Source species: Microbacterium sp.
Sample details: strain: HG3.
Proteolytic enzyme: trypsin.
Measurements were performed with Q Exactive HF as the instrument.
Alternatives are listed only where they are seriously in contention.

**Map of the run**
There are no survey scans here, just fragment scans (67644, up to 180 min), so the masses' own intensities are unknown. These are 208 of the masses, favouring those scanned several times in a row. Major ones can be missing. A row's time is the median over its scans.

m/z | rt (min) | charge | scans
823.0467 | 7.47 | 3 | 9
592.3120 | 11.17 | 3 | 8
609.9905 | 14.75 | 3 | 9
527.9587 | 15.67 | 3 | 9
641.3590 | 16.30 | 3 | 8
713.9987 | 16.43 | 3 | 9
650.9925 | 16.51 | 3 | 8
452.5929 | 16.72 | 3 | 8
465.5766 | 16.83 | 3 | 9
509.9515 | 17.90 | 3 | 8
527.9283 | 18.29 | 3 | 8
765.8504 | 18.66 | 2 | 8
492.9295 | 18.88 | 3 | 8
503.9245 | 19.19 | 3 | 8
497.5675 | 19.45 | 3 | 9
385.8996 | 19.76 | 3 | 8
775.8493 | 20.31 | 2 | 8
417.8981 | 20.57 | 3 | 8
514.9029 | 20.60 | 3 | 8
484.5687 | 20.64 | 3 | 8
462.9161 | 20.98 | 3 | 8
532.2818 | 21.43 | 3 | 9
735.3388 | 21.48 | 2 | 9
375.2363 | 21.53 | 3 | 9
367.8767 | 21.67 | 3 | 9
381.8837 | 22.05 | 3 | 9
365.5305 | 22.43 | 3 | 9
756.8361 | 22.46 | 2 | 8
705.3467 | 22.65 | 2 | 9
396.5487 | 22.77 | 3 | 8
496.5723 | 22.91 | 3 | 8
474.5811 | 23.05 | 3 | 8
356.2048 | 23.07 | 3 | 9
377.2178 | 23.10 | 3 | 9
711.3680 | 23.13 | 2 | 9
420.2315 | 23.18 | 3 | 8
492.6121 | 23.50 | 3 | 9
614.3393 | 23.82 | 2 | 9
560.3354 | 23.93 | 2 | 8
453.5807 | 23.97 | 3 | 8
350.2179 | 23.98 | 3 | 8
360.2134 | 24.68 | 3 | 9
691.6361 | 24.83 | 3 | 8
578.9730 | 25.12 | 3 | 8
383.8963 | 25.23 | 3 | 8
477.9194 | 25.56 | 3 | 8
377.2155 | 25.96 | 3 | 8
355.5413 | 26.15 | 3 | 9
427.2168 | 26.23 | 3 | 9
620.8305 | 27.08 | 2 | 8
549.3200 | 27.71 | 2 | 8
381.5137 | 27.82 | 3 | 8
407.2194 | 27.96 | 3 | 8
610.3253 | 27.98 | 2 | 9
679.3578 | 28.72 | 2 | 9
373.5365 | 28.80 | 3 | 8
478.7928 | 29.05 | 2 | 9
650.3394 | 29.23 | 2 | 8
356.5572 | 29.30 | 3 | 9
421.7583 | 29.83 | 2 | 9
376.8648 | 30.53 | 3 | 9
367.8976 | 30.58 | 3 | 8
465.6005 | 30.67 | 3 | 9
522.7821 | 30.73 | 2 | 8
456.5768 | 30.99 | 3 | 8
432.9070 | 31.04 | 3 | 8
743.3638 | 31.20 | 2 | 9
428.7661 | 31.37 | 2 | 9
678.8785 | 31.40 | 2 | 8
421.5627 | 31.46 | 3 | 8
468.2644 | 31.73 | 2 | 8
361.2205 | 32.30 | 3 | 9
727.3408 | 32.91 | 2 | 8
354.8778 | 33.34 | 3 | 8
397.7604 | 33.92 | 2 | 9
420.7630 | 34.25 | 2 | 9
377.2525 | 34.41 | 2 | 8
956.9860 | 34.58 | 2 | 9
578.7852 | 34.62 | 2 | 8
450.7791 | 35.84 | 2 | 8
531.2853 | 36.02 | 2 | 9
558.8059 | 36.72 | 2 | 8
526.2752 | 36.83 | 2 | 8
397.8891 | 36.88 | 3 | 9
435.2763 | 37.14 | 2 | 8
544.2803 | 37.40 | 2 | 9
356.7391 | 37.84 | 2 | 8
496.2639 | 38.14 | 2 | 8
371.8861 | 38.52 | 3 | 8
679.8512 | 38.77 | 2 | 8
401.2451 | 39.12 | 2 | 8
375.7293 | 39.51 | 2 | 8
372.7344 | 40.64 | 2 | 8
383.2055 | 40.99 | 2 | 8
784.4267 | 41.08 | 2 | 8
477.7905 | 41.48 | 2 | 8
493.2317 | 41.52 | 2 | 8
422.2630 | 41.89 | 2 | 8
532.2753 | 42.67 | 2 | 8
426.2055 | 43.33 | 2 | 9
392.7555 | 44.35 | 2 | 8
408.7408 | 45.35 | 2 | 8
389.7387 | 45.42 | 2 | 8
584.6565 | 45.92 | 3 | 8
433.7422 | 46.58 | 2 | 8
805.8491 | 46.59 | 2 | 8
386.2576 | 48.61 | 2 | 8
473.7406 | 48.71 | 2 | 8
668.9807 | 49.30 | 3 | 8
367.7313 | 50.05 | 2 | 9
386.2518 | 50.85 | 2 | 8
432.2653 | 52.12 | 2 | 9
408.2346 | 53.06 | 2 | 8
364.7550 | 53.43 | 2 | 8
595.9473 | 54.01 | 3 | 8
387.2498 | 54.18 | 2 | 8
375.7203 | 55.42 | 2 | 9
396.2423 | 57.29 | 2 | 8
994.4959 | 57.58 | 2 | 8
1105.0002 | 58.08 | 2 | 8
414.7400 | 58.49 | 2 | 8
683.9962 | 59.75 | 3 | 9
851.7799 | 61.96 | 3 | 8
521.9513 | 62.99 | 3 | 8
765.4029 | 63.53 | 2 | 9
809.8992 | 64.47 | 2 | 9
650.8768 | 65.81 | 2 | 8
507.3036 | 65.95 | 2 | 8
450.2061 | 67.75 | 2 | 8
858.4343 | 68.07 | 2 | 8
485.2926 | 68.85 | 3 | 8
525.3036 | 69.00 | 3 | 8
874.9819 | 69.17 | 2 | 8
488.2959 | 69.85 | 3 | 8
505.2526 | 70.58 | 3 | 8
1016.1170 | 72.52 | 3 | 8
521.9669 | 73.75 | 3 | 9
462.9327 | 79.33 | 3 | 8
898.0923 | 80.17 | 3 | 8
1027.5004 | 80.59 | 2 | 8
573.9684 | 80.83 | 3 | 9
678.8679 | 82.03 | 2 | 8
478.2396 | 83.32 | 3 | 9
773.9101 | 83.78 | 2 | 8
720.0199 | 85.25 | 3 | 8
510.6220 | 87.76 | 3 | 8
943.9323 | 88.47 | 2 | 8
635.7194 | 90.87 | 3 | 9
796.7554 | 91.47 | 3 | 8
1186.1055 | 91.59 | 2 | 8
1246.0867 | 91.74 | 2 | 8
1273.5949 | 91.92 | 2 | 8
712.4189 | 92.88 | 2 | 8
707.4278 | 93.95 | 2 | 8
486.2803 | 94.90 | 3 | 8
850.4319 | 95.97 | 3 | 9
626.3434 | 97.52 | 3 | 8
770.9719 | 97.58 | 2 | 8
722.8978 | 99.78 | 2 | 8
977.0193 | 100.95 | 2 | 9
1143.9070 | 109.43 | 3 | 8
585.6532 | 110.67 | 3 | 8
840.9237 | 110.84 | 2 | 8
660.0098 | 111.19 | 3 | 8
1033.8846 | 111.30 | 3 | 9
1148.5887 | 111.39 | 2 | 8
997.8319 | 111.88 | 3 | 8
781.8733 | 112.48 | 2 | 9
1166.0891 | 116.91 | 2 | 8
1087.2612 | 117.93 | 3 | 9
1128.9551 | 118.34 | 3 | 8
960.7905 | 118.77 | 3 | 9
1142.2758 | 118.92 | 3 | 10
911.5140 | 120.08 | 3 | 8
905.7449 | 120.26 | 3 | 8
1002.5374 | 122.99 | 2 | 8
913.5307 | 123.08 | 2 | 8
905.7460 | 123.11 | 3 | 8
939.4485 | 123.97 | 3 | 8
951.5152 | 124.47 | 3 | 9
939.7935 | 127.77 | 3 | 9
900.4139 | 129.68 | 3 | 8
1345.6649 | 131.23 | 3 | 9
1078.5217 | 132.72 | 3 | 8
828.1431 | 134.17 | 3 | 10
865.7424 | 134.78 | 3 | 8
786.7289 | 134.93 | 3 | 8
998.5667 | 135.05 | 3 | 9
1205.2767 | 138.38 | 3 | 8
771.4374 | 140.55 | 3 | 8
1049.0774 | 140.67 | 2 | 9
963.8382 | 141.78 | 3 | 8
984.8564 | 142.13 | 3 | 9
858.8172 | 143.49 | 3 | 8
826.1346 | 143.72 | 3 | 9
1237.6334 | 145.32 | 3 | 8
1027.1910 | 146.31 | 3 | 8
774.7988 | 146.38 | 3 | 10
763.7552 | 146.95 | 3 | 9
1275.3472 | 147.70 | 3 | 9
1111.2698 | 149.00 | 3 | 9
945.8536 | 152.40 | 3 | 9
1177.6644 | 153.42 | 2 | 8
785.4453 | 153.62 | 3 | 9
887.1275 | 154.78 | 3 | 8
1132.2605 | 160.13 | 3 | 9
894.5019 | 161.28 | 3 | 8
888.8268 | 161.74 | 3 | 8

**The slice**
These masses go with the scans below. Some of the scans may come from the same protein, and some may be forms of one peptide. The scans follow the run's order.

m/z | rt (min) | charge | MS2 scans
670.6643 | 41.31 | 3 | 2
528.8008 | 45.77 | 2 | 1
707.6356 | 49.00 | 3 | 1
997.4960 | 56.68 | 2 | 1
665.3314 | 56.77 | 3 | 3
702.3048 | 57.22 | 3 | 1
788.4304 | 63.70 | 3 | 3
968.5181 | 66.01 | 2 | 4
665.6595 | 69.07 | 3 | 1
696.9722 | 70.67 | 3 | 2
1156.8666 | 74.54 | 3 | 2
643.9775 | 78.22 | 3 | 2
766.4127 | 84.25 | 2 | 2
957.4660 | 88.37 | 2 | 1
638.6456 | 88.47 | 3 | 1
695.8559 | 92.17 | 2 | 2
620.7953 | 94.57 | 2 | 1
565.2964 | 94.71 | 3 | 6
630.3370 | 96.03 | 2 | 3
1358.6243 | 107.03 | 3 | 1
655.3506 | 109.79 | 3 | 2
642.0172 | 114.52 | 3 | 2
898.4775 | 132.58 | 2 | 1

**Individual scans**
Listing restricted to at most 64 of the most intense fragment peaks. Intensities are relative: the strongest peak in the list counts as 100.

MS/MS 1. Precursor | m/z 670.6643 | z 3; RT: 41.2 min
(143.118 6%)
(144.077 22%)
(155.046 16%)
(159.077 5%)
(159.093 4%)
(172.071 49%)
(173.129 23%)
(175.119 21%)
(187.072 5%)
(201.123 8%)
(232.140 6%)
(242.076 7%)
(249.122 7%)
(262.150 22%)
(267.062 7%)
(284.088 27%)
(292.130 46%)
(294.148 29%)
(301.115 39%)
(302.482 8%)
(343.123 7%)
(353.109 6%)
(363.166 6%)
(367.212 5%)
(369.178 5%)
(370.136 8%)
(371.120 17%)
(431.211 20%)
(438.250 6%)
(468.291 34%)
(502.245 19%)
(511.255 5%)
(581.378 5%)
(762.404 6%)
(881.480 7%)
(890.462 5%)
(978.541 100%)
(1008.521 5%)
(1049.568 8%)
Identified fragments:
294.148	y2 +M[Oxidation]K
431.211	y3 +H
502.245	y4 +A
762.404	y6 +FL
890.462	y7 +Q
172.071	b2 +NG
301.115	b3 +E
367.212	y3-64
438.250	y4-64
155.046	b2-17
284.088	b3-17
370.136	b4-18
371.120	b4-17
144.077	a2
159.077	GE-28 internal
173.129	SI-28 internal
187.072	GE internal
201.123	SI internal
249.122	FT internal
Candidates:
1. NGESIFTDQKQFLAHM[Oxidation]K [0.90]

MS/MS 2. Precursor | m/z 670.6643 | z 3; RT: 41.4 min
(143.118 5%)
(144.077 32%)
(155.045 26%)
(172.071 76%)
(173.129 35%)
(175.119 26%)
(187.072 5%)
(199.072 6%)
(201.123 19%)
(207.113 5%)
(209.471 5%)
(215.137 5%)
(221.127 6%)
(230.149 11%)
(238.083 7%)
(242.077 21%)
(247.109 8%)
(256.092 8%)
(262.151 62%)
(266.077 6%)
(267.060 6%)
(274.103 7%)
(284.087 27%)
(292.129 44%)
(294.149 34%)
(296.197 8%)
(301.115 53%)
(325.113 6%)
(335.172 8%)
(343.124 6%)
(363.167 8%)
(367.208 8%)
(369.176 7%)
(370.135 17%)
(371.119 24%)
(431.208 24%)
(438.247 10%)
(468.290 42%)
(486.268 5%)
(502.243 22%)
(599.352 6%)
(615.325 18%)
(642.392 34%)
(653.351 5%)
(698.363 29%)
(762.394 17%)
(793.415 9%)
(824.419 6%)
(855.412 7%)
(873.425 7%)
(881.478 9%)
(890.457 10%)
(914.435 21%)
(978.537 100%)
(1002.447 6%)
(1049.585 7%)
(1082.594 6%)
Same precursor as scan 1 and at about the same time. Shared peaks include that scan's b2, b3, y2, y3, y4, y6 and y7.
Identified fragments:
294.149	y2 +M[Oxidation]K
431.208	y3 +H
502.243	y4 +A
615.325	y5 +L
762.394	y6 +F
890.457	y7 +Q
172.071	b2 +NG
301.115	b3 +E
230.149	y2-64
367.208	y3-64
438.247	y4-64
873.425	y7-17
155.045	b2-17
284.087	b3-17
370.135	b4-18
371.119	b4-17
144.077	a2
256.092	GES-18 internal
274.103	GES internal
Candidates:
1. NGESIFTDQKQFLAHM[Oxidation]K [0.99]

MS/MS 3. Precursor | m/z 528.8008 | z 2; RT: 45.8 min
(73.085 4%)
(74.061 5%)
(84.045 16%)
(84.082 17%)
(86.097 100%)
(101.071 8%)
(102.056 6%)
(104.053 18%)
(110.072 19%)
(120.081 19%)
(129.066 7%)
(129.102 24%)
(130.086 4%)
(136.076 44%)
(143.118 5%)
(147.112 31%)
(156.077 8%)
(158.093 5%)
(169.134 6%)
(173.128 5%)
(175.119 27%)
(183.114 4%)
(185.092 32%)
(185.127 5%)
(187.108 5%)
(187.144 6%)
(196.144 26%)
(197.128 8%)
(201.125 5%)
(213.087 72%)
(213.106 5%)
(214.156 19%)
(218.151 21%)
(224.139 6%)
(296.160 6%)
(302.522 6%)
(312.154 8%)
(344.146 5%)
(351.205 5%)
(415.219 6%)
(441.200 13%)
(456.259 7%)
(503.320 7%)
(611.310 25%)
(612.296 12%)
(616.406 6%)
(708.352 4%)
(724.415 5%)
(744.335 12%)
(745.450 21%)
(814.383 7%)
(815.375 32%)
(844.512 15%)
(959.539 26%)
Identified fragments:
147.112	y1 +K
218.151	y2 +A
503.320	y5 +TAI
616.406	y6 +I
745.450	y7 +E
844.512	y8 +V
959.539	y9 +D
213.087	b2 +PD
312.154	b3 +V
441.200	b4 +E
129.102	y1-18
130.086	y1-17
201.125	y2-17
708.352	b7-18
185.092	a2
185.127	AI internal
344.146	DVE internal
415.219	EITA internal
74.061	imm. T
84.045	imm. E-18
84.082	imm. K-17
86.097	imm. L/I
102.056	imm. E
Candidates:
1. PDVEITAIAK [0.99]

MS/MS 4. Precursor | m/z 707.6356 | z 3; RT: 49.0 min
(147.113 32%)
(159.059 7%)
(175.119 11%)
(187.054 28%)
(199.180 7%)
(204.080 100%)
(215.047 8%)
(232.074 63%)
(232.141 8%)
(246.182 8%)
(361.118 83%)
Identified fragments:
147.113	y1 +K
246.182	y2 +V
232.074	b2 +C[Carbamidomethyl]A
361.118	b3 +E
204.080	a2
Candidates:
1. C[Carbamidomethyl]AELC[Carbamidomethyl]GEYHSM[Oxidation]M[Oxidation]LFNVK [0.90]

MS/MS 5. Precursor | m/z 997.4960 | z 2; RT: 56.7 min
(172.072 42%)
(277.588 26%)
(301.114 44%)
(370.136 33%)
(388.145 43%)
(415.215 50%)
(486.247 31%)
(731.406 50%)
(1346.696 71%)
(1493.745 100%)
Against scan 1, this peptide measures about 15.99 Da lighter. Recurring here: scan 1's b2 and b3. Moved by the same mass: scan 1's y3 to 415.215, y4 to 486.247.
Identified fragments:
415.215	y3 +HMK
486.247	y4 +A
1346.696	y11
1493.745	y12 +F
172.072	b2 +NG
301.114	b3 +E
388.145	b4 +S
370.136	b4-18
Candidates:
1. NGESIFTDQKQFLAHMK [0.90]

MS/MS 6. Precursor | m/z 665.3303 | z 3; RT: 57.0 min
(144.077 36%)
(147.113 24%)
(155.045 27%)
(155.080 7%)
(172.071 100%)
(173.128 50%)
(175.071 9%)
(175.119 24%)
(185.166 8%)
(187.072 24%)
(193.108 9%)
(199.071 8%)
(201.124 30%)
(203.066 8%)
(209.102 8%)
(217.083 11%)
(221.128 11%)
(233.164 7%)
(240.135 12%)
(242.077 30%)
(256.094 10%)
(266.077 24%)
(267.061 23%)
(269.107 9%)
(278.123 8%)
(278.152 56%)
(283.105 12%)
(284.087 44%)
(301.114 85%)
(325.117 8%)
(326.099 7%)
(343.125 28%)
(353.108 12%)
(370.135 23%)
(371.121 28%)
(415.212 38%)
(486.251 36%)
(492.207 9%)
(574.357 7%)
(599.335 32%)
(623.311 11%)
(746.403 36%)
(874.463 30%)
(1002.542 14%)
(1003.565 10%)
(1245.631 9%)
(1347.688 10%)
Same neutral mass as scan 5, at another charge and at about the same time. Shared peaks include that scan's b2, b3, y3 and y4.
Identified fragments:
147.113	y1 +K
278.152	y2 +M
415.212	y3 +H
486.251	y4 +A
599.335	y5 +L
746.403	y6 +F
874.463	y7 +Q
1002.542	y8 +K
1245.631	y10 +DQ
172.071	b2 +NG
301.114	b3 +E
155.045	b2-17
283.105	b3-18
284.087	b3-17
370.135	b4-18
371.121	b4-17
144.077	a2
173.128	SI-28 internal
187.072	GE internal
199.071	ES-18 internal
201.124	SI internal
209.102	AH internal
217.083	ES internal
269.107	HM internal
492.207	FTDQ internal
Candidates:
1. NGESIFTDQKQFLAHMK [0.99]

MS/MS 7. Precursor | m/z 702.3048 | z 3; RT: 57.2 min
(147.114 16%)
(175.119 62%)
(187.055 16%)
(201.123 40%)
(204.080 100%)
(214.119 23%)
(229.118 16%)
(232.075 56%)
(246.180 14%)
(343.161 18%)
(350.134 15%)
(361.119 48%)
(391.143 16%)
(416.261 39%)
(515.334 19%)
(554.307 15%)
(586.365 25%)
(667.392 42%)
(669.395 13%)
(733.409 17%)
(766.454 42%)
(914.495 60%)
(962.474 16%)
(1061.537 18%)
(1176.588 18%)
Identified fragments:
147.114	y1 +K
246.180	y2 +V
232.075	b2 +C[Carbamidomethyl]A
361.119	b3 +E
204.080	a2
350.134	GEY internal
Candidates:
1. C[Carbamidomethyl]AELC[Carbamidomethyl]GEYHSM[Oxidation]MLFNVK [0.50]
2. C[Carbamidomethyl]AELC[Carbamidomethyl]GEYHSMM[Oxidation]LFNVK [0.40]

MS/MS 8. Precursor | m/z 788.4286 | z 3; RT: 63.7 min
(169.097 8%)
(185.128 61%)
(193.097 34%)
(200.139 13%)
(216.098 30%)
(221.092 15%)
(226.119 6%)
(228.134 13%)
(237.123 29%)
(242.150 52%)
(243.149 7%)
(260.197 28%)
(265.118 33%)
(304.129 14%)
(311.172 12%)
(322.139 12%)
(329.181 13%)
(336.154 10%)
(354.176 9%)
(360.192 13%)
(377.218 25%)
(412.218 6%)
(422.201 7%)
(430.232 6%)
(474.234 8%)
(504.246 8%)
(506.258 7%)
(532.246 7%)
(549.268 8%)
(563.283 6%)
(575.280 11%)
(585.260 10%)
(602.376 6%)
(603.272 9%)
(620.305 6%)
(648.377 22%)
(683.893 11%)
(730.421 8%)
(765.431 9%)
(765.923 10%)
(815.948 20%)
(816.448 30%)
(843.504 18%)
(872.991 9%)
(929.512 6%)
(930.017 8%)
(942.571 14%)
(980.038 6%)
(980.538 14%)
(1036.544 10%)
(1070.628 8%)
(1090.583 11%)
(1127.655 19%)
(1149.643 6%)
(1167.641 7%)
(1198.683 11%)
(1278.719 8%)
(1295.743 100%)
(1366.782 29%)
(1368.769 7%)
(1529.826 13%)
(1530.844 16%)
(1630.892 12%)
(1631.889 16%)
Identified fragments:
260.197	y2 +LK
730.421	y6
843.504	y7 +I
942.571	y8 +V
1070.628	y9 +Q
1127.655	y10 +G
1198.683	y11 +A
1295.743	y12 +P
648.377	y12^2
1366.782	y13 +A
683.893	y13^2
765.431	y14^2 +Y
1630.892	y15 +T
815.948	y15^2
929.512	y17^2 +NI
980.038	y18^2 +T
185.128	b2 +AL
242.150	b3 +G
506.258	b5 +YT
620.305	b6 +N
1278.719	y12-17
603.272	b6-17
169.097	AP internal
193.097	GY-28 internal
200.139	NI-28 internal
216.098	TN internal
221.092	GY internal
226.119	PAG internal
228.134	NI internal
237.123	YT-28 internal
265.118	YT internal
304.129	GYT-18 internal
311.172	TNI-18 internal
322.139	GYT internal
329.181	TNI internal
336.154	TYA internal
354.176	PAGQ internal
430.232	TNIT internal
816.448	y15^2 isotope
930.017	y17^2 isotope
1631.889	y15 isotope
Candidates:
1. ALGYTNITYAPAGQVIQRGELK [0.99]

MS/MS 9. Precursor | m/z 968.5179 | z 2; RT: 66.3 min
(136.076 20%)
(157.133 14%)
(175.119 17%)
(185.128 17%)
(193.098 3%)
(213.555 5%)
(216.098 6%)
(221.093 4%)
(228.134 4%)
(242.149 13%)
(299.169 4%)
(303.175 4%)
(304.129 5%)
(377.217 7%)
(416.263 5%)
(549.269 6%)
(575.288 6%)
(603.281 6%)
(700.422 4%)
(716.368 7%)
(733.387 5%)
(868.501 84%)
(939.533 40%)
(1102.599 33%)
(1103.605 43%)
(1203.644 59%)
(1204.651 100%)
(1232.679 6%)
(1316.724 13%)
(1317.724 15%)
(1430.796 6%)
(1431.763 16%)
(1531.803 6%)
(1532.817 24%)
Compared with scan 8, the neutral mass is about 427.24 Da lighter. Recurring here: scan 8's b2 and b3. Shifted by that mass: that scan's y6 to 303.175 (y2 here), y7 to 416.263 (y3 here), y10 to 700.422 (y6 here), y12 to 868.501 (y8 here), y13 to 939.533 (y9 here).
Identified fragments:
175.119	y1 +R
303.175	y2 +Q
416.263	y3 +I
700.422	y6 +GQV
868.501	y8 +PA
939.533	y9 +A
1102.599	y10 +Y
1203.644	y11 +T
1316.724	y12 +I
1430.796	y13 +N
1531.803	y14 +T
185.128	b2 +AL
242.149	b3 +G
733.387	b7
603.281	b6-17
716.368	b7-17
157.133	a2
193.098	GY-28 internal
216.098	TN internal
221.093	GY internal
228.134	NI internal
136.076	imm. Y
1103.605	y10 isotope
1317.724	y12 isotope
Candidates:
1. ALGYTNITYAPAGQVIQR [0.99]

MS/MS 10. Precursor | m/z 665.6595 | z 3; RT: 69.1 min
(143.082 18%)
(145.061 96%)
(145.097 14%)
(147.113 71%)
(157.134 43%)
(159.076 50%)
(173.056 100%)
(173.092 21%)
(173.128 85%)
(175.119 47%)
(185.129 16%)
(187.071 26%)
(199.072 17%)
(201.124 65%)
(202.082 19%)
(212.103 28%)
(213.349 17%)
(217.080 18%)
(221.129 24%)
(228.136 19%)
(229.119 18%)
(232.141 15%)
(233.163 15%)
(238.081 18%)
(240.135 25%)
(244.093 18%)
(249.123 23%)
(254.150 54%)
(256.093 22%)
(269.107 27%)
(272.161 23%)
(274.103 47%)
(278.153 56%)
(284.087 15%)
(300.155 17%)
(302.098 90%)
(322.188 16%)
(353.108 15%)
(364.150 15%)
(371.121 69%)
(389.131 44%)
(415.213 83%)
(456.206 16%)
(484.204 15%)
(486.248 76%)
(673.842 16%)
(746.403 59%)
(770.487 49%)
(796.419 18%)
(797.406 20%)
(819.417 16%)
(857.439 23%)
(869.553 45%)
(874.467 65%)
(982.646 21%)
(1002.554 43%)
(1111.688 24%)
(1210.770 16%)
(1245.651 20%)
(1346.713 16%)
Against scan 5, this peptide measures about 0.98 Da heavier. Shared peaks include scan 5's y3, y4 and y11. Shifted by that mass: that scan's b2 to 173.056, b3 to 302.098, b4 to 389.131.
Identified fragments:
147.113	y1 +K
278.153	y2 +M
415.213	y3 +H
486.248	y4 +A
746.403	y6 +FL
874.467	y7 +Q
1002.554	y8 +K
1245.651	y10 +DQ
1346.713	y11 +T
673.842	y11^2
173.056	b2 +N[Deamidated]G
302.098	b3 +E
389.131	b4 +S
857.439	y7-17
284.087	b3-18
371.121	b4-18
484.204	b5-18
145.061	a2
274.103	a3
157.134	LA-28 internal
159.076	GE-28 internal
173.128	SI-28 internal
185.129	LA internal
187.071	GE internal
199.072	ES-18 internal
201.124	SI internal
217.080	ES internal
221.129	FT-28 internal
244.093	DQ internal
249.123	FT internal
269.107	HM internal
322.188	LAH internal
364.150	FTD internal
Candidates:
1. N[Deamidated]GESIFTDQKQFLAHMK [0.98]

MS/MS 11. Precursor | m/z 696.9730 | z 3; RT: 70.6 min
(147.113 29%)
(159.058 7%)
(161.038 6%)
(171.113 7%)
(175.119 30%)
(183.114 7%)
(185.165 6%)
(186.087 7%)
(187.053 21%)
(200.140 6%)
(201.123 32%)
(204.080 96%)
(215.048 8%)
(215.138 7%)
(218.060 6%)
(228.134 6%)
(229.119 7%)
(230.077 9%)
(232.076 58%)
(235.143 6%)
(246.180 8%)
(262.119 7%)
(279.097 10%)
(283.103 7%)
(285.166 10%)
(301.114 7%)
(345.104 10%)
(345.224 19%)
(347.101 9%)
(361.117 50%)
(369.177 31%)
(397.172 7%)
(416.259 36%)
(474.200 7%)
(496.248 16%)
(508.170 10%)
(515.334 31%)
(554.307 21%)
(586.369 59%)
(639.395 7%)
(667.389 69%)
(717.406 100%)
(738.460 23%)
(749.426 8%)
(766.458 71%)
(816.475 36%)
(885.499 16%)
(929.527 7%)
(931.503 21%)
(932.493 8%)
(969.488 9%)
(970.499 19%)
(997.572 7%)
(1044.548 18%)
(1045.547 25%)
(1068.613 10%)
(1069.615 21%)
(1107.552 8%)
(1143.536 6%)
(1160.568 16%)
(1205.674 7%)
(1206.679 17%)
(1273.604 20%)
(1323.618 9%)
Relative to scan 4, this peptide measures about 31.99 Da lighter. Recurring here: that scan's b2, b3, y1 and y2.
Identified fragments:
147.113	y1 +K
246.180	y2 +V
969.488	y8
232.076	b2 +C[Carbamidomethyl]A
361.117	b3 +E
474.200	b4 +L
204.080	a2
347.101	C[Carbamidomethyl]GE internal
Candidates:
1. C[Carbamidomethyl]AELC[Carbamidomethyl]GEYHSMMLFNVK [0.90]

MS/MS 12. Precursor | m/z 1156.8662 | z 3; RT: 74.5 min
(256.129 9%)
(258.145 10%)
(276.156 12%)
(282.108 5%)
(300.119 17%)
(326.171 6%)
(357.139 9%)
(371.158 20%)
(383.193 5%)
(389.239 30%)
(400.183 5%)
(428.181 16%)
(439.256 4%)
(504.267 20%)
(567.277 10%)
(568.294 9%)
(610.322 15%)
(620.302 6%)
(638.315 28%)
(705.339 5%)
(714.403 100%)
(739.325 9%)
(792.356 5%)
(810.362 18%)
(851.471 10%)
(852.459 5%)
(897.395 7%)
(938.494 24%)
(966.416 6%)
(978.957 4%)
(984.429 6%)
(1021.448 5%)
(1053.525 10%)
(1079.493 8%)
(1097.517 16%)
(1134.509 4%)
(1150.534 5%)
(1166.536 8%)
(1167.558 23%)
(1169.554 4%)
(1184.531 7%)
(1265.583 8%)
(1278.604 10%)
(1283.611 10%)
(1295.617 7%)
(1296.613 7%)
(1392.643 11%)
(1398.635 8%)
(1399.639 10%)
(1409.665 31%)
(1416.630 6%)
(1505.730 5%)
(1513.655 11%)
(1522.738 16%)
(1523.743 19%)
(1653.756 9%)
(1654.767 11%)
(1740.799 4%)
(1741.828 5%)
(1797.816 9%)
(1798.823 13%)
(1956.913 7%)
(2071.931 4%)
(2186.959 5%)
Identified fragments:
276.156	y2 +EK
389.239	y3 +L
504.267	y4 +D
714.403	y6 +PL
851.471	y7 +H
938.494	y8 +S
1053.525	y9 +D
1167.558	y10 +N
1295.617	y11 +Q
1409.665	y12 +N
705.339	y12^2
1522.738	y13 +L
1740.799	y15 +SM
1797.816	y16 +G
256.129	b3 +APS
371.158	b4 +D
428.181	b5 +G
638.315	b7 +PI
810.362	b9 +GD
897.395	b10 +S
984.429	b11 +S
1097.517	b12 +L
1184.531	b13 +S
1283.611	b14 +V
1398.635	b15 +D
1513.655	b16 +D
258.145	y2-18
1150.534	y10-17
1278.604	y11-17
1392.643	y12-17
1505.730	y13-17
1134.509	y21-17^2
620.302	b7-18
792.356	b9-18
966.416	b11-18
1079.493	b12-18
1166.536	b13-18
1265.583	b14-18
400.183	a5
610.322	a7
282.108	PSD-18 internal
300.119	PSD internal
326.171	PLD internal
357.139	PSDG internal
383.193	DGPI internal
439.256	PLDL internal
567.277	PSDGPI internal
568.294	PLDLE internal
1296.613	y11 isotope
1399.639	b15 isotope
1523.743	y13 isotope
1798.823	y16 isotope
Candidates:
1. APSDGPIGDSSLSVDDGTGSMLNQNDSHPLDLEK [0.95]

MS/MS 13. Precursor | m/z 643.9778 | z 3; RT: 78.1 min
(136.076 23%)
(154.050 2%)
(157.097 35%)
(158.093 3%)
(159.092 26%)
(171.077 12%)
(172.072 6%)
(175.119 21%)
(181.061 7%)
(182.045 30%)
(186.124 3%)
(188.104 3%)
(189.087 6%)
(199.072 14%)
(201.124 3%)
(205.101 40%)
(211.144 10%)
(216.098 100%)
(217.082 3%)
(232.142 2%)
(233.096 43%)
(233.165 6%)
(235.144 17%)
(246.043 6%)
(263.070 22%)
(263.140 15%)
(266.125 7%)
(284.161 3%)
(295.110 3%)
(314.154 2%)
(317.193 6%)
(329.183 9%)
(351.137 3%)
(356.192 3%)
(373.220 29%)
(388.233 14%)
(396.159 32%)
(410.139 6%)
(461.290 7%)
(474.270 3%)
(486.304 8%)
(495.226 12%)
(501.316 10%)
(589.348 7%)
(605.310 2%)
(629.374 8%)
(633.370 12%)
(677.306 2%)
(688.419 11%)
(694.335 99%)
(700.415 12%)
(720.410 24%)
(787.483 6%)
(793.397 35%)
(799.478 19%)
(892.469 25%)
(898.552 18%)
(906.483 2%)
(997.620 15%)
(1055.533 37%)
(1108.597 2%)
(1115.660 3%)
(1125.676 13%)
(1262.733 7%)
Identified fragments:
175.119	y1 +R
373.220	y3 +PT
486.304	y4 +I
633.370	y5 +F
317.193	y5^2
720.410	y6 +S
906.483	y7 +W
263.070	b2 +DM[Oxidation]
410.139	b3 +F
158.093	y1-17
356.192	y3-17
235.144	y4-17^2
199.072	b2-64
159.092	imm. W
Candidates:
1. DM[Oxidation]FIGKDNSWSFIPTR [0.99]

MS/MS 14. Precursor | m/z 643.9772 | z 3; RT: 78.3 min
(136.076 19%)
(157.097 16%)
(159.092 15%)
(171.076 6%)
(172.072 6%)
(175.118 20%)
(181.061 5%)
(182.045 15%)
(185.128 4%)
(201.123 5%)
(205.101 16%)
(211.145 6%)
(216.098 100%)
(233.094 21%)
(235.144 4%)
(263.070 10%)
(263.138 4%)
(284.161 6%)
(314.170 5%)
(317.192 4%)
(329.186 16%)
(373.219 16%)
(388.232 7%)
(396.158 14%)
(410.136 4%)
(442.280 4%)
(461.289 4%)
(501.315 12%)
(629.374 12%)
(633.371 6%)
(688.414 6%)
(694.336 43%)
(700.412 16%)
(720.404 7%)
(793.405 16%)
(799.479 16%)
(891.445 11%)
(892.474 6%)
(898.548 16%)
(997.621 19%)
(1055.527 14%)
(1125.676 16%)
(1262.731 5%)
Same precursor as scan 13 and at about the same time. Recurring here: that scan's b2, b3, y1, y3, y5, y5^2 and y6.
Identified fragments:
175.118	y1 +R
373.219	y3 +PT
633.371	y5 +FI
317.192	y5^2
720.404	y6 +S
263.070	b2 +DM[Oxidation]
410.136	b3 +F
235.144	y4-17^2
159.092	imm. W
Candidates:
1. DM[Oxidation]FIGKDNSWSFIPTR [0.85]

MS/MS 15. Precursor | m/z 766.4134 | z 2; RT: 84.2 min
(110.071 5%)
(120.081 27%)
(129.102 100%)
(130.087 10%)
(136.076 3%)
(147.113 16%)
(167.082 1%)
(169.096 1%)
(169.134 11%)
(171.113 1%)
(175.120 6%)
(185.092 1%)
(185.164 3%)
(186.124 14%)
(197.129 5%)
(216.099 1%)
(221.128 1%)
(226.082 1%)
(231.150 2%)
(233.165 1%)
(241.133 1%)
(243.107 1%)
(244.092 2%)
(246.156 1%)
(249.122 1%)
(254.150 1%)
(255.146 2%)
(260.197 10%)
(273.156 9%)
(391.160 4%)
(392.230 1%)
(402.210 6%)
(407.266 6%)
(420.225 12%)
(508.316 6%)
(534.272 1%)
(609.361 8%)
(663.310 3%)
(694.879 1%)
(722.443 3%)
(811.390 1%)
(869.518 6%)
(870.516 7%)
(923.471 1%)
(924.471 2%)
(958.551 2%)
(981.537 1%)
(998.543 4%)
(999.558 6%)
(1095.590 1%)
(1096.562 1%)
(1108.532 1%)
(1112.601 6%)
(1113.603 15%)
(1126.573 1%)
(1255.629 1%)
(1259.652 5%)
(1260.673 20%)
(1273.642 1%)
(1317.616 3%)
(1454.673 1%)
Identified fragments:
147.113	y1 +K
260.197	y2 +L
407.266	y3 +F
508.316	y4 +T
609.361	y5 +T
722.443	y6 +L
869.518	y7 +F
998.543	y8 +E
1112.601	y9 +N
1259.652	y10 +F
273.156	b3 +SGK
420.225	b4 +F
534.272	b5 +N
663.310	b6 +E
923.471	b8 +FL
129.102	y1-18
130.087	y1-17
981.537	y8-17
1095.590	y9-17
255.146	b3-18
402.210	b4-18
1108.532	b10-17
392.230	a4
391.160	FNE internal
120.081	imm. F
Candidates:
1. SGKFNEFLTTFLK [0.99]

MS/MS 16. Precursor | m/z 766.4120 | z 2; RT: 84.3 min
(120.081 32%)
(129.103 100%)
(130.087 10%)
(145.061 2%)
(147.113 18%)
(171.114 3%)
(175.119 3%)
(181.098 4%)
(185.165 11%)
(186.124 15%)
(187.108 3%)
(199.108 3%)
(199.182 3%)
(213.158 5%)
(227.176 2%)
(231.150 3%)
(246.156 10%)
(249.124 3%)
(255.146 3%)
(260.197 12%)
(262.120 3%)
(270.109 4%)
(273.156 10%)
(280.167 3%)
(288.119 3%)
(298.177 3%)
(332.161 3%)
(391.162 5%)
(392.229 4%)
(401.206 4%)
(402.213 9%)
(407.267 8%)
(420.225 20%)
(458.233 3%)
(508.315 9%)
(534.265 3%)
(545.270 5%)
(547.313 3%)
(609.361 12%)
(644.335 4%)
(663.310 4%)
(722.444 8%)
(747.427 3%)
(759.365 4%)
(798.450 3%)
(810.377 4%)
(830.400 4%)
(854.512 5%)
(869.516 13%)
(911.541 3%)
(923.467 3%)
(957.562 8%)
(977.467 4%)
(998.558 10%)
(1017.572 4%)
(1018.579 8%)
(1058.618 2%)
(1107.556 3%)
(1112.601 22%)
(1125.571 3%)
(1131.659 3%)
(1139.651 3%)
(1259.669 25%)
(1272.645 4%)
The same precursor as scan 15 and at about the same time. Recurring here: scan 15's y3, y4, y5, y6, y7, y8, y9 and y10.
Identified fragments:
147.113	y1 +K
260.197	y2 +L
407.267	y3 +F
508.315	y4 +T
609.361	y5 +T
722.444	y6 +L
869.516	y7 +F
998.558	y8 +E
1112.601	y9 +N
1259.669	y10 +F
145.061	b2 +SG
273.156	b3 +K
420.225	b4 +F
534.265	b5 +N
663.310	b6 +E
332.161	b6^2
810.377	b7 +F
923.467	b8 +L
1125.571	b10 +TT
129.103	y1-18
130.087	y1-17
255.146	b3-18
402.213	b4-18
1107.556	b10-18
392.229	a4
186.124	GK internal
249.124	TF internal
262.120	FN internal
391.162	FNE internal
120.081	imm. F
Candidates:
1. SGKFNEFLTTFLK [0.99]

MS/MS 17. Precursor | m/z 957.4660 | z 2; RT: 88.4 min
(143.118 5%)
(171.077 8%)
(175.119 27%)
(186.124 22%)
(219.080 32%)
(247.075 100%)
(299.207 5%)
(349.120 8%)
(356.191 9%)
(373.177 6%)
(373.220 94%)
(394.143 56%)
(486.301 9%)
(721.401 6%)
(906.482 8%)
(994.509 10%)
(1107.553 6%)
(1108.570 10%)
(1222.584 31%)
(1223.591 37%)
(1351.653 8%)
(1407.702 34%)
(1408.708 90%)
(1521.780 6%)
Relative to scan 14, the neutral mass is about 15.99 Da lighter. Shared peaks include scan 14's y1 and y3. Moved by the same mass: scan 14's b2 to 247.075, b3 to 394.143.
Identified fragments:
175.119	y1 +R
373.220	y3 +PT
486.301	y4 +I
906.482	y7 +WSF
1107.553	y9 +NS
1222.584	y10 +D
1407.702	y12 +GK
247.075	b2 +DM
394.143	b3 +F
356.191	y3-17
219.080	a2
186.124	GK internal
299.207	IGK internal
1223.591	y10 isotope
Candidates:
1. DMFIGKDNSWSFIPTR [0.99]

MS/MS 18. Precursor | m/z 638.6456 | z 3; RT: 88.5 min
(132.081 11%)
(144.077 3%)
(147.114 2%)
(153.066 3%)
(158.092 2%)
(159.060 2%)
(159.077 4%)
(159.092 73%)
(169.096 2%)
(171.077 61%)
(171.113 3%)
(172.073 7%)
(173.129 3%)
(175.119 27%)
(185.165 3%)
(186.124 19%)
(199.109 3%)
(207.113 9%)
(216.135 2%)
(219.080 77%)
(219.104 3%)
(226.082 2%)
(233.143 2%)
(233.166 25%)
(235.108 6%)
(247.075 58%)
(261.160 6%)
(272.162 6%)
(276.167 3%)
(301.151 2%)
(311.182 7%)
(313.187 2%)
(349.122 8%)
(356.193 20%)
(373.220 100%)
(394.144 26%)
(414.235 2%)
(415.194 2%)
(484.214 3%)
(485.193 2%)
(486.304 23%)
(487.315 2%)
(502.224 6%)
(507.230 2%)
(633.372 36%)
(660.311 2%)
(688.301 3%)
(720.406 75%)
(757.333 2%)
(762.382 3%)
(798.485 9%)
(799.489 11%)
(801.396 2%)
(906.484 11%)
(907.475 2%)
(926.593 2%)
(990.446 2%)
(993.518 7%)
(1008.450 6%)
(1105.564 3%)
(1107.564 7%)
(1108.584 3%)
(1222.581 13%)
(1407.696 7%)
The same neutral mass as scan 17, at another charge and at about the same time. Shared peaks include scan 17's b3, y1, y3, y4, y7, y9, y10 and y12.
Identified fragments:
175.119	y1 +R
276.167	y2 +T
373.220	y3 +P
486.304	y4 +I
633.372	y5 +F
720.406	y6 +S
906.484	y7 +W
993.518	y8 +S
1107.564	y9 +N
1222.581	y10 +D
1407.696	y12 +GK
247.075	b2 +DM
394.144	b3 +F
507.230	b4 +I
1008.450	b9
158.092	y1-17
356.193	y3-17
219.080	a2
171.113	IG internal
186.124	GK internal
199.109	PT internal
207.113	SF-28 internal
233.166	FI-28 internal
235.108	SF internal
261.160	FI internal
301.151	GKD internal
414.235	IGKD internal
415.194	GKDN internal
159.092	imm. W
Candidates:
1. DMFIGKDNSWSFIPTR [0.99]

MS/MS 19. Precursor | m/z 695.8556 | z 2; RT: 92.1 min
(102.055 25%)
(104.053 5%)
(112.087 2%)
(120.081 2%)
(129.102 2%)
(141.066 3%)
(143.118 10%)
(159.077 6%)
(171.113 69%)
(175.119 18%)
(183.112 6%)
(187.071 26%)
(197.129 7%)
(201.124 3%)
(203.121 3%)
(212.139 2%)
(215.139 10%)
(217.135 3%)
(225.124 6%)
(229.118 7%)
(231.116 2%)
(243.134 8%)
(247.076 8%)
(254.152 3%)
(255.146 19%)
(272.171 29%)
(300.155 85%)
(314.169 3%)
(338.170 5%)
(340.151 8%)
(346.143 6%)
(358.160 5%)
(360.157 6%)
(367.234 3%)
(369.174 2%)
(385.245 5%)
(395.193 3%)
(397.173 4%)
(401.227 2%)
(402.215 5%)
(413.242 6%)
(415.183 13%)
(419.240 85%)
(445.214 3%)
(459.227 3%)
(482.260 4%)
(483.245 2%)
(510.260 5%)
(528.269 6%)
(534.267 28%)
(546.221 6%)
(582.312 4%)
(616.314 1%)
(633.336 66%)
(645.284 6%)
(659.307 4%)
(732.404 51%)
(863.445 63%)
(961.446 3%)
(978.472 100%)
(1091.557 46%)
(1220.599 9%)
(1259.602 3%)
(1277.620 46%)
Identified fragments:
175.119	y1 +R
272.171	y2 +P
419.240	y3 +F
534.267	y4 +D
633.336	y5 +V
732.404	y6 +V
863.445	y7 +M
978.472	y8 +D
1091.557	y9 +L
1220.599	y10 +E
1277.620	y11 +G
171.113	b2 +IG
300.155	b3 +E
413.242	b4 +L
528.269	b5 +D
659.307	b6 +M
255.146	y2-17
401.227	y3-18
402.215	y3-17
616.314	y5-17
961.446	y8-17
1259.602	y11-18
510.260	b5-18
143.118	a2
385.245	a4
159.077	GE-28 internal
187.071	GE internal
201.124	LD-28 internal
203.121	MV-28 internal
215.139	EL-28 internal
225.124	EL-18 internal
229.118	LD internal
231.116	MV internal
243.134	EL internal
247.076	DM internal
314.169	VVD internal
340.151	ELD-18 internal
346.143	DMV internal
358.160	ELD internal
360.157	LDM internal
415.183	GELD internal
445.214	DMVV internal
459.227	LDMV internal
102.055	imm. E
104.053	imm. M
112.087	imm. R-17
120.081	imm. F
Candidates:
1. IGELDMVVDFPR [0.99]

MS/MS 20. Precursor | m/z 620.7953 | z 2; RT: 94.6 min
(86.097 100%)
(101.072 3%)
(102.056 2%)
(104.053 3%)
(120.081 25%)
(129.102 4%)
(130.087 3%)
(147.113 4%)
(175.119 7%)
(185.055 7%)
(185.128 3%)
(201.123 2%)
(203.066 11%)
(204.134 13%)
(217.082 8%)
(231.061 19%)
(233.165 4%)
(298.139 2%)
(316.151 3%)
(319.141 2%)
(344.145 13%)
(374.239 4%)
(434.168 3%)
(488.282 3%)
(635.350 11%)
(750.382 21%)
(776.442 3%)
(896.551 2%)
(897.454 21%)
Identified fragments:
147.113	y1 +K
204.134	y2 +G
374.239	y4 +GL
488.282	y5 +N
635.350	y6 +F
750.382	y7 +D
897.454	y8 +F
231.061	b2 +DD
344.145	b3 +L
129.102	y1-18
130.087	y1-17
203.066	a2
316.151	a3
319.141	FNG internal
434.168	DFNG internal
86.097	imm. L/I
120.081	imm. F
Candidates:
1. DDLFDFNGLGK [0.99]

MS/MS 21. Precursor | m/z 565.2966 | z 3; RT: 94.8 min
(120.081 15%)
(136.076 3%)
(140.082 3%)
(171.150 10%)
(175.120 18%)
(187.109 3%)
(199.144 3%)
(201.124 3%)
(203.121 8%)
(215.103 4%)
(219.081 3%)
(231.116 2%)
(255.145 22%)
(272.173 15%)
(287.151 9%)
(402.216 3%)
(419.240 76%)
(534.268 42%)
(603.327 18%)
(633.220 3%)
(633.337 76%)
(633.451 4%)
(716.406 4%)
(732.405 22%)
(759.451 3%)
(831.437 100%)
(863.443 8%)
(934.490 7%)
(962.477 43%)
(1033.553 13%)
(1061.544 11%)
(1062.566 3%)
Relative to scan 19, the neutral mass is about 303.17 Da heavier. The peaks in common include scan 19's y1, y2, y3, y4, y5, y6 and y7. Moved by the same mass: that scan's b3 to 603.327 (b5 here), b4 to 716.406 (b6 here), b5 to 831.437 (b7 here), b6 to 962.477 (b8 here).
Identified fragments:
175.120	y1 +R
272.173	y2 +P
419.240	y3 +F
534.268	y4 +D
633.337	y5 +V
732.405	y6 +V
863.443	y7 +M
603.327	b5
716.406	b6 +L
831.437	b7 +D
962.477	b8 +M
1061.544	b9 +V
255.145	y2-17
402.216	y3-17
287.151	b2-17
1033.553	a9
171.150	VV-28 internal
187.109	VD-28 internal
199.144	VV internal
203.121	MV-28 internal
215.103	VD internal
231.116	MV internal
120.081	imm. F
Candidates:
1. FRIGELDMVVDFPR [0.99]

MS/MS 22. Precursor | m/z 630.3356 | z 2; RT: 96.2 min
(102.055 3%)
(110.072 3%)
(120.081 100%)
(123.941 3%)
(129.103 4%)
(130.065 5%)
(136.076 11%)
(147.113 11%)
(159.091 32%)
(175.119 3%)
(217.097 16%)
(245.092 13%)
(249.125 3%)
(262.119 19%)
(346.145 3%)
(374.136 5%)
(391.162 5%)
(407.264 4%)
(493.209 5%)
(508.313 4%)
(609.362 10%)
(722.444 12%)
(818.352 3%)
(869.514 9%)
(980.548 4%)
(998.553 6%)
Compared with scan 16, this peptide measures about 272.15 Da lighter. Shared peaks include that scan's y1, y3, y4, y5, y6, y7 and y8. Shifted by that mass: scan 16's b5 to 262.119 (b2 here), b6 to 391.162 (b3 here).
Identified fragments:
147.113	y1 +K
407.264	y3 +FL
508.313	y4 +T
609.362	y5 +T
722.444	y6 +L
869.514	y7 +F
998.553	y8 +E
262.119	b2 +FN
391.162	b3 +E
129.103	y1-18
980.548	y8-18
245.092	b2-17
374.136	b3-17
249.125	TF internal
102.055	imm. E
120.081	imm. F
Candidates:
1. FNEFLTTFLK [0.99]

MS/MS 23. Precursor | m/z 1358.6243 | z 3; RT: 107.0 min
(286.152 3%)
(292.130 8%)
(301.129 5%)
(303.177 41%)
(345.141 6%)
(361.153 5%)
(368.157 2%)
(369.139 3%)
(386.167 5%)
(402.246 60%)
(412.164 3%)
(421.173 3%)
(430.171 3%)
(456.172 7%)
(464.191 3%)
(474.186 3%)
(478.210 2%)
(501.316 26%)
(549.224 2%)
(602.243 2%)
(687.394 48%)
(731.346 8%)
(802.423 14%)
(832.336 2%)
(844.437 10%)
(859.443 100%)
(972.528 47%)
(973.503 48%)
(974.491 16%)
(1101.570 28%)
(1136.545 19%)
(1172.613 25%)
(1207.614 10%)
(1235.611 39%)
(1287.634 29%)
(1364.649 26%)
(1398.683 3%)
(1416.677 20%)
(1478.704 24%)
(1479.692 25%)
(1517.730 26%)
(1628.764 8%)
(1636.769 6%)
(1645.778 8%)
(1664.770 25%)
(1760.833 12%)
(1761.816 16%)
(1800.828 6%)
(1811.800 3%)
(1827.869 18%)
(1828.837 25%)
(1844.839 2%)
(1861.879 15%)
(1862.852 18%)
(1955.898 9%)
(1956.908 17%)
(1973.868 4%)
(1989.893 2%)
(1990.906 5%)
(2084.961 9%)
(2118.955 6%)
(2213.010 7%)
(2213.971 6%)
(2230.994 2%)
Identified fragments:
303.177	y2 +QR
402.246	y3 +V
501.316	y4 +V
687.394	y5 +W
802.423	y6 +D
859.443	y7 +G
972.528	y8 +I
1101.570	y9 +E
1172.613	y10 +A
1287.634	y11 +D
1416.677	y12 +E
1517.730	y13 +T
1645.778	y14 +Q
1760.833	y15 +D
1861.879	y16 +T
1989.893	y17 +Q
2118.955	y18 +E
361.153	b3 +C[Carbamidomethyl]LS
731.346	b6 +VDR
844.437	b7 +I
1136.545	b9 +EY
1235.611	b10 +V
1364.649	b11 +E
1478.704	b12 +N
1664.770	b13 +W
1827.869	b14 +Y
1955.898	b15 +Q
2084.961	b16 +E
2213.010	b17 +Q
286.152	y2-17
1398.683	y12-18
1628.764	y14-17
1844.839	y16-17
1207.614	a10
292.130	YQ internal
301.129	NW internal
345.141	QTD internal
368.157	QEQ-18 internal
386.167	QEQ internal
412.164	ENW-18 internal
421.173	YQE internal
430.171	ENW internal
464.191	NWY internal
474.186	EQTD internal
478.210	WYQ internal
1956.908	b15 isotope
1990.906	y17 isotope
Candidates:
1. C[Carbamidomethyl]LSVDRIEYVENWYQEQTDQTEDAEIGDWVVQR [0.99]

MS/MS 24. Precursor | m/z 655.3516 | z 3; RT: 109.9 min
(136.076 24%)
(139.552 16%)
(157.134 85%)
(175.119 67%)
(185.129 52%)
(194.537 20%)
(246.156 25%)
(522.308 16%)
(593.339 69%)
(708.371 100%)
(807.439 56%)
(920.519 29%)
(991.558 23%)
Identified fragments:
175.119	y1 +R
246.156	y2 +A
522.308	y4 +YL
593.339	y5 +A
708.371	y6 +D
807.439	y7 +V
920.519	y8 +L
991.558	y9 +A
185.129	b2 +AL
157.134	a2
136.076	imm. Y
Candidates:
1. ALETGETTAVALVDAYLAR [0.99]

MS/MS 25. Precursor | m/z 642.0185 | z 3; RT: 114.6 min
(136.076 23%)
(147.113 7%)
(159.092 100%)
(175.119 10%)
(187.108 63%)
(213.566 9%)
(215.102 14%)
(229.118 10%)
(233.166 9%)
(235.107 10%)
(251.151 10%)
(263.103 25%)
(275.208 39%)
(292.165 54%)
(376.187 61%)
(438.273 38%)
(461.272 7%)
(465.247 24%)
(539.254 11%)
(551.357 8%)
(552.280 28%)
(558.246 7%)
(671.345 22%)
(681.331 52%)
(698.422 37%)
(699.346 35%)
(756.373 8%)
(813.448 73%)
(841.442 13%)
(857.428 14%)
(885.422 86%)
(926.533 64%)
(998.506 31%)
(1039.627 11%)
Identified fragments:
147.113	y1 +K
275.208	y2 +K
438.273	y3 +Y
551.357	y4 +L
698.422	y5 +F
813.448	y6 +D
926.533	y7 +I
1039.627	y8 +I
215.102	b2 +DV
465.247	b4 +IH
552.280	b5 +S
699.346	b6 +F
885.422	b7 +W
998.506	b8 +I
681.331	b6-18
187.108	a2
857.428	a7
229.118	ID internal
235.107	SF internal
251.151	IH internal
263.103	DF internal
292.165	YK internal
376.187	IDF internal
539.254	DFLY internal
558.246	HSFW internal
136.076	imm. Y
159.092	imm. W
Candidates:
1. DVIHSFWIIDFLYKK [0.99]

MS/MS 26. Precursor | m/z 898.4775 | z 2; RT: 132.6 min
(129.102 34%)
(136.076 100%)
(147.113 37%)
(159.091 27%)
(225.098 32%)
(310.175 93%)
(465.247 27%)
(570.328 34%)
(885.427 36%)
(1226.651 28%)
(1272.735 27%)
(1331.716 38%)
Against scan 25, the neutral mass is about 128.09 Da lighter. Recurring here: scan 25's b4, b7 and y1. Moved by the same mass: scan 25's y3 to 310.175 (y2 here), y5 to 570.328 (y4 here).
Identified fragments:
147.113	y1 +K
310.175	y2 +Y
570.328	y4 +FL
1331.716	y10
465.247	b4
885.427	b7 +SFW
129.102	y1-18
1226.651	y9-18
225.098	HS internal
136.076	imm. Y
159.091	imm. W
Candidates:
1. DVIHSFWIIDFLYK [0.90]

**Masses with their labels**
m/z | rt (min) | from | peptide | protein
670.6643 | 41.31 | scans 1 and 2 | NGESIFTDQKQFLAHM[Oxidation]K | Iron-sulfur cluster-binding protein, RIESKE family (A0A4Y4B5T9)
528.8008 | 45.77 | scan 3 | PDVEITAIAK | coxB
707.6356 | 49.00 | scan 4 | C[Carbamidomethyl]AELC[Carbamidomethyl]GEYHSM[Oxidation]M[Oxidation]LFNVK | coxB
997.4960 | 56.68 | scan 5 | NGESIFTDQKQFLAHMK | Iron-sulfur cluster-binding protein, RIESKE family (A0A4Y4B5T9)
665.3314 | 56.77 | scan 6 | NGESIFTDQKQFLAHMK | Iron-sulfur cluster-binding protein, RIESKE family (A0A4Y4B5T9)
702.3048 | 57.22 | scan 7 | C[Carbamidomethyl]AELC[Carbamidomethyl]GEYHSM[Oxidation]MLFNVK (site uncertain) | coxB
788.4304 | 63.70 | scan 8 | ALGYTNITYAPAGQVIQRGELK | Iron-sulfur cluster-binding protein, RIESKE family (A0A4Y4B5T9)
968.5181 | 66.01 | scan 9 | ALGYTNITYAPAGQVIQR | Iron-sulfur cluster-binding protein, RIESKE family (A0A4Y4B5T9)
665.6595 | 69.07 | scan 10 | N[Deamidated]GESIFTDQKQFLAHMK | Iron-sulfur cluster-binding protein, RIESKE family (A0A4Y4B5T9)
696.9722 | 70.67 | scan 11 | C[Carbamidomethyl]AELC[Carbamidomethyl]GEYHSMMLFNVK | coxB
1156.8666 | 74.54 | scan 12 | APSDGPIGDSSLSVDDGTGSMLNQNDSHPLDLEK | Iron-sulfur cluster-binding protein, RIESKE family (A0A4Y4B5T9)
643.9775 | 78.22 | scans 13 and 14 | DM[Oxidation]FIGKDNSWSFIPTR | coxB
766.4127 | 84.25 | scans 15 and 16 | SGKFNEFLTTFLK | Iron-sulfur cluster-binding protein, RIESKE family (A0A4Y4B5T9)
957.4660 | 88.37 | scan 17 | DMFIGKDNSWSFIPTR | coxB
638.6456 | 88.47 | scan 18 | DMFIGKDNSWSFIPTR | coxB
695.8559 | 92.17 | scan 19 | IGELDMVVDFPR | Iron-sulfur cluster-binding protein, RIESKE family (A0A4Y4B5T9)
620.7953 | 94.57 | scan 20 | DDLFDFNGLGK | Iron-sulfur cluster-binding protein, RIESKE family (A0A4Y4B5T9)
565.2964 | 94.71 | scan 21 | FRIGELDMVVDFPR | Iron-sulfur cluster-binding protein, RIESKE family (A0A4Y4B5T9)
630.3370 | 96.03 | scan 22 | FNEFLTTFLK | Iron-sulfur cluster-binding protein, RIESKE family (A0A4Y4B5T9)
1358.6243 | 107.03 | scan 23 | C[Carbamidomethyl]LSVDRIEYVENWYQEQTDQTEDAEIGDWVVQR | a variant or close relative of Iron-sulfur cluster-binding protein, RIESKE family (A0A4Y4B5T9)
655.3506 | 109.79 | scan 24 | ALETGETTAVALVDAYLAR | -
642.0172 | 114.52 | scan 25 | DVIHSFWIIDFLYKK | coxB
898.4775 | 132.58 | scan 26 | DVIHSFWIIDFLYK | coxB

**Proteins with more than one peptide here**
- Scans 1, 2, 5, 6, 8, 9, 10, 12, 15, 16, 19, 20, 21, 22 and 23: 10 peptides of Iron-sulfur cluster-binding protein, RIESKE family (F6W70_08500, A0A4Y4B5T9, Microbacterium maritypicum) or of its close relatives.
- Scans 3, 4, 7, 11, 13, 14, 17, 18, 25 and 26: 5 peptides of Cytochrome c oxidase subunit II (coxB, A0ACD4B9L5, Microbacterium maritypicum). These scans cover residues 132-141, 199-229 and 237-253 of its 300 residues.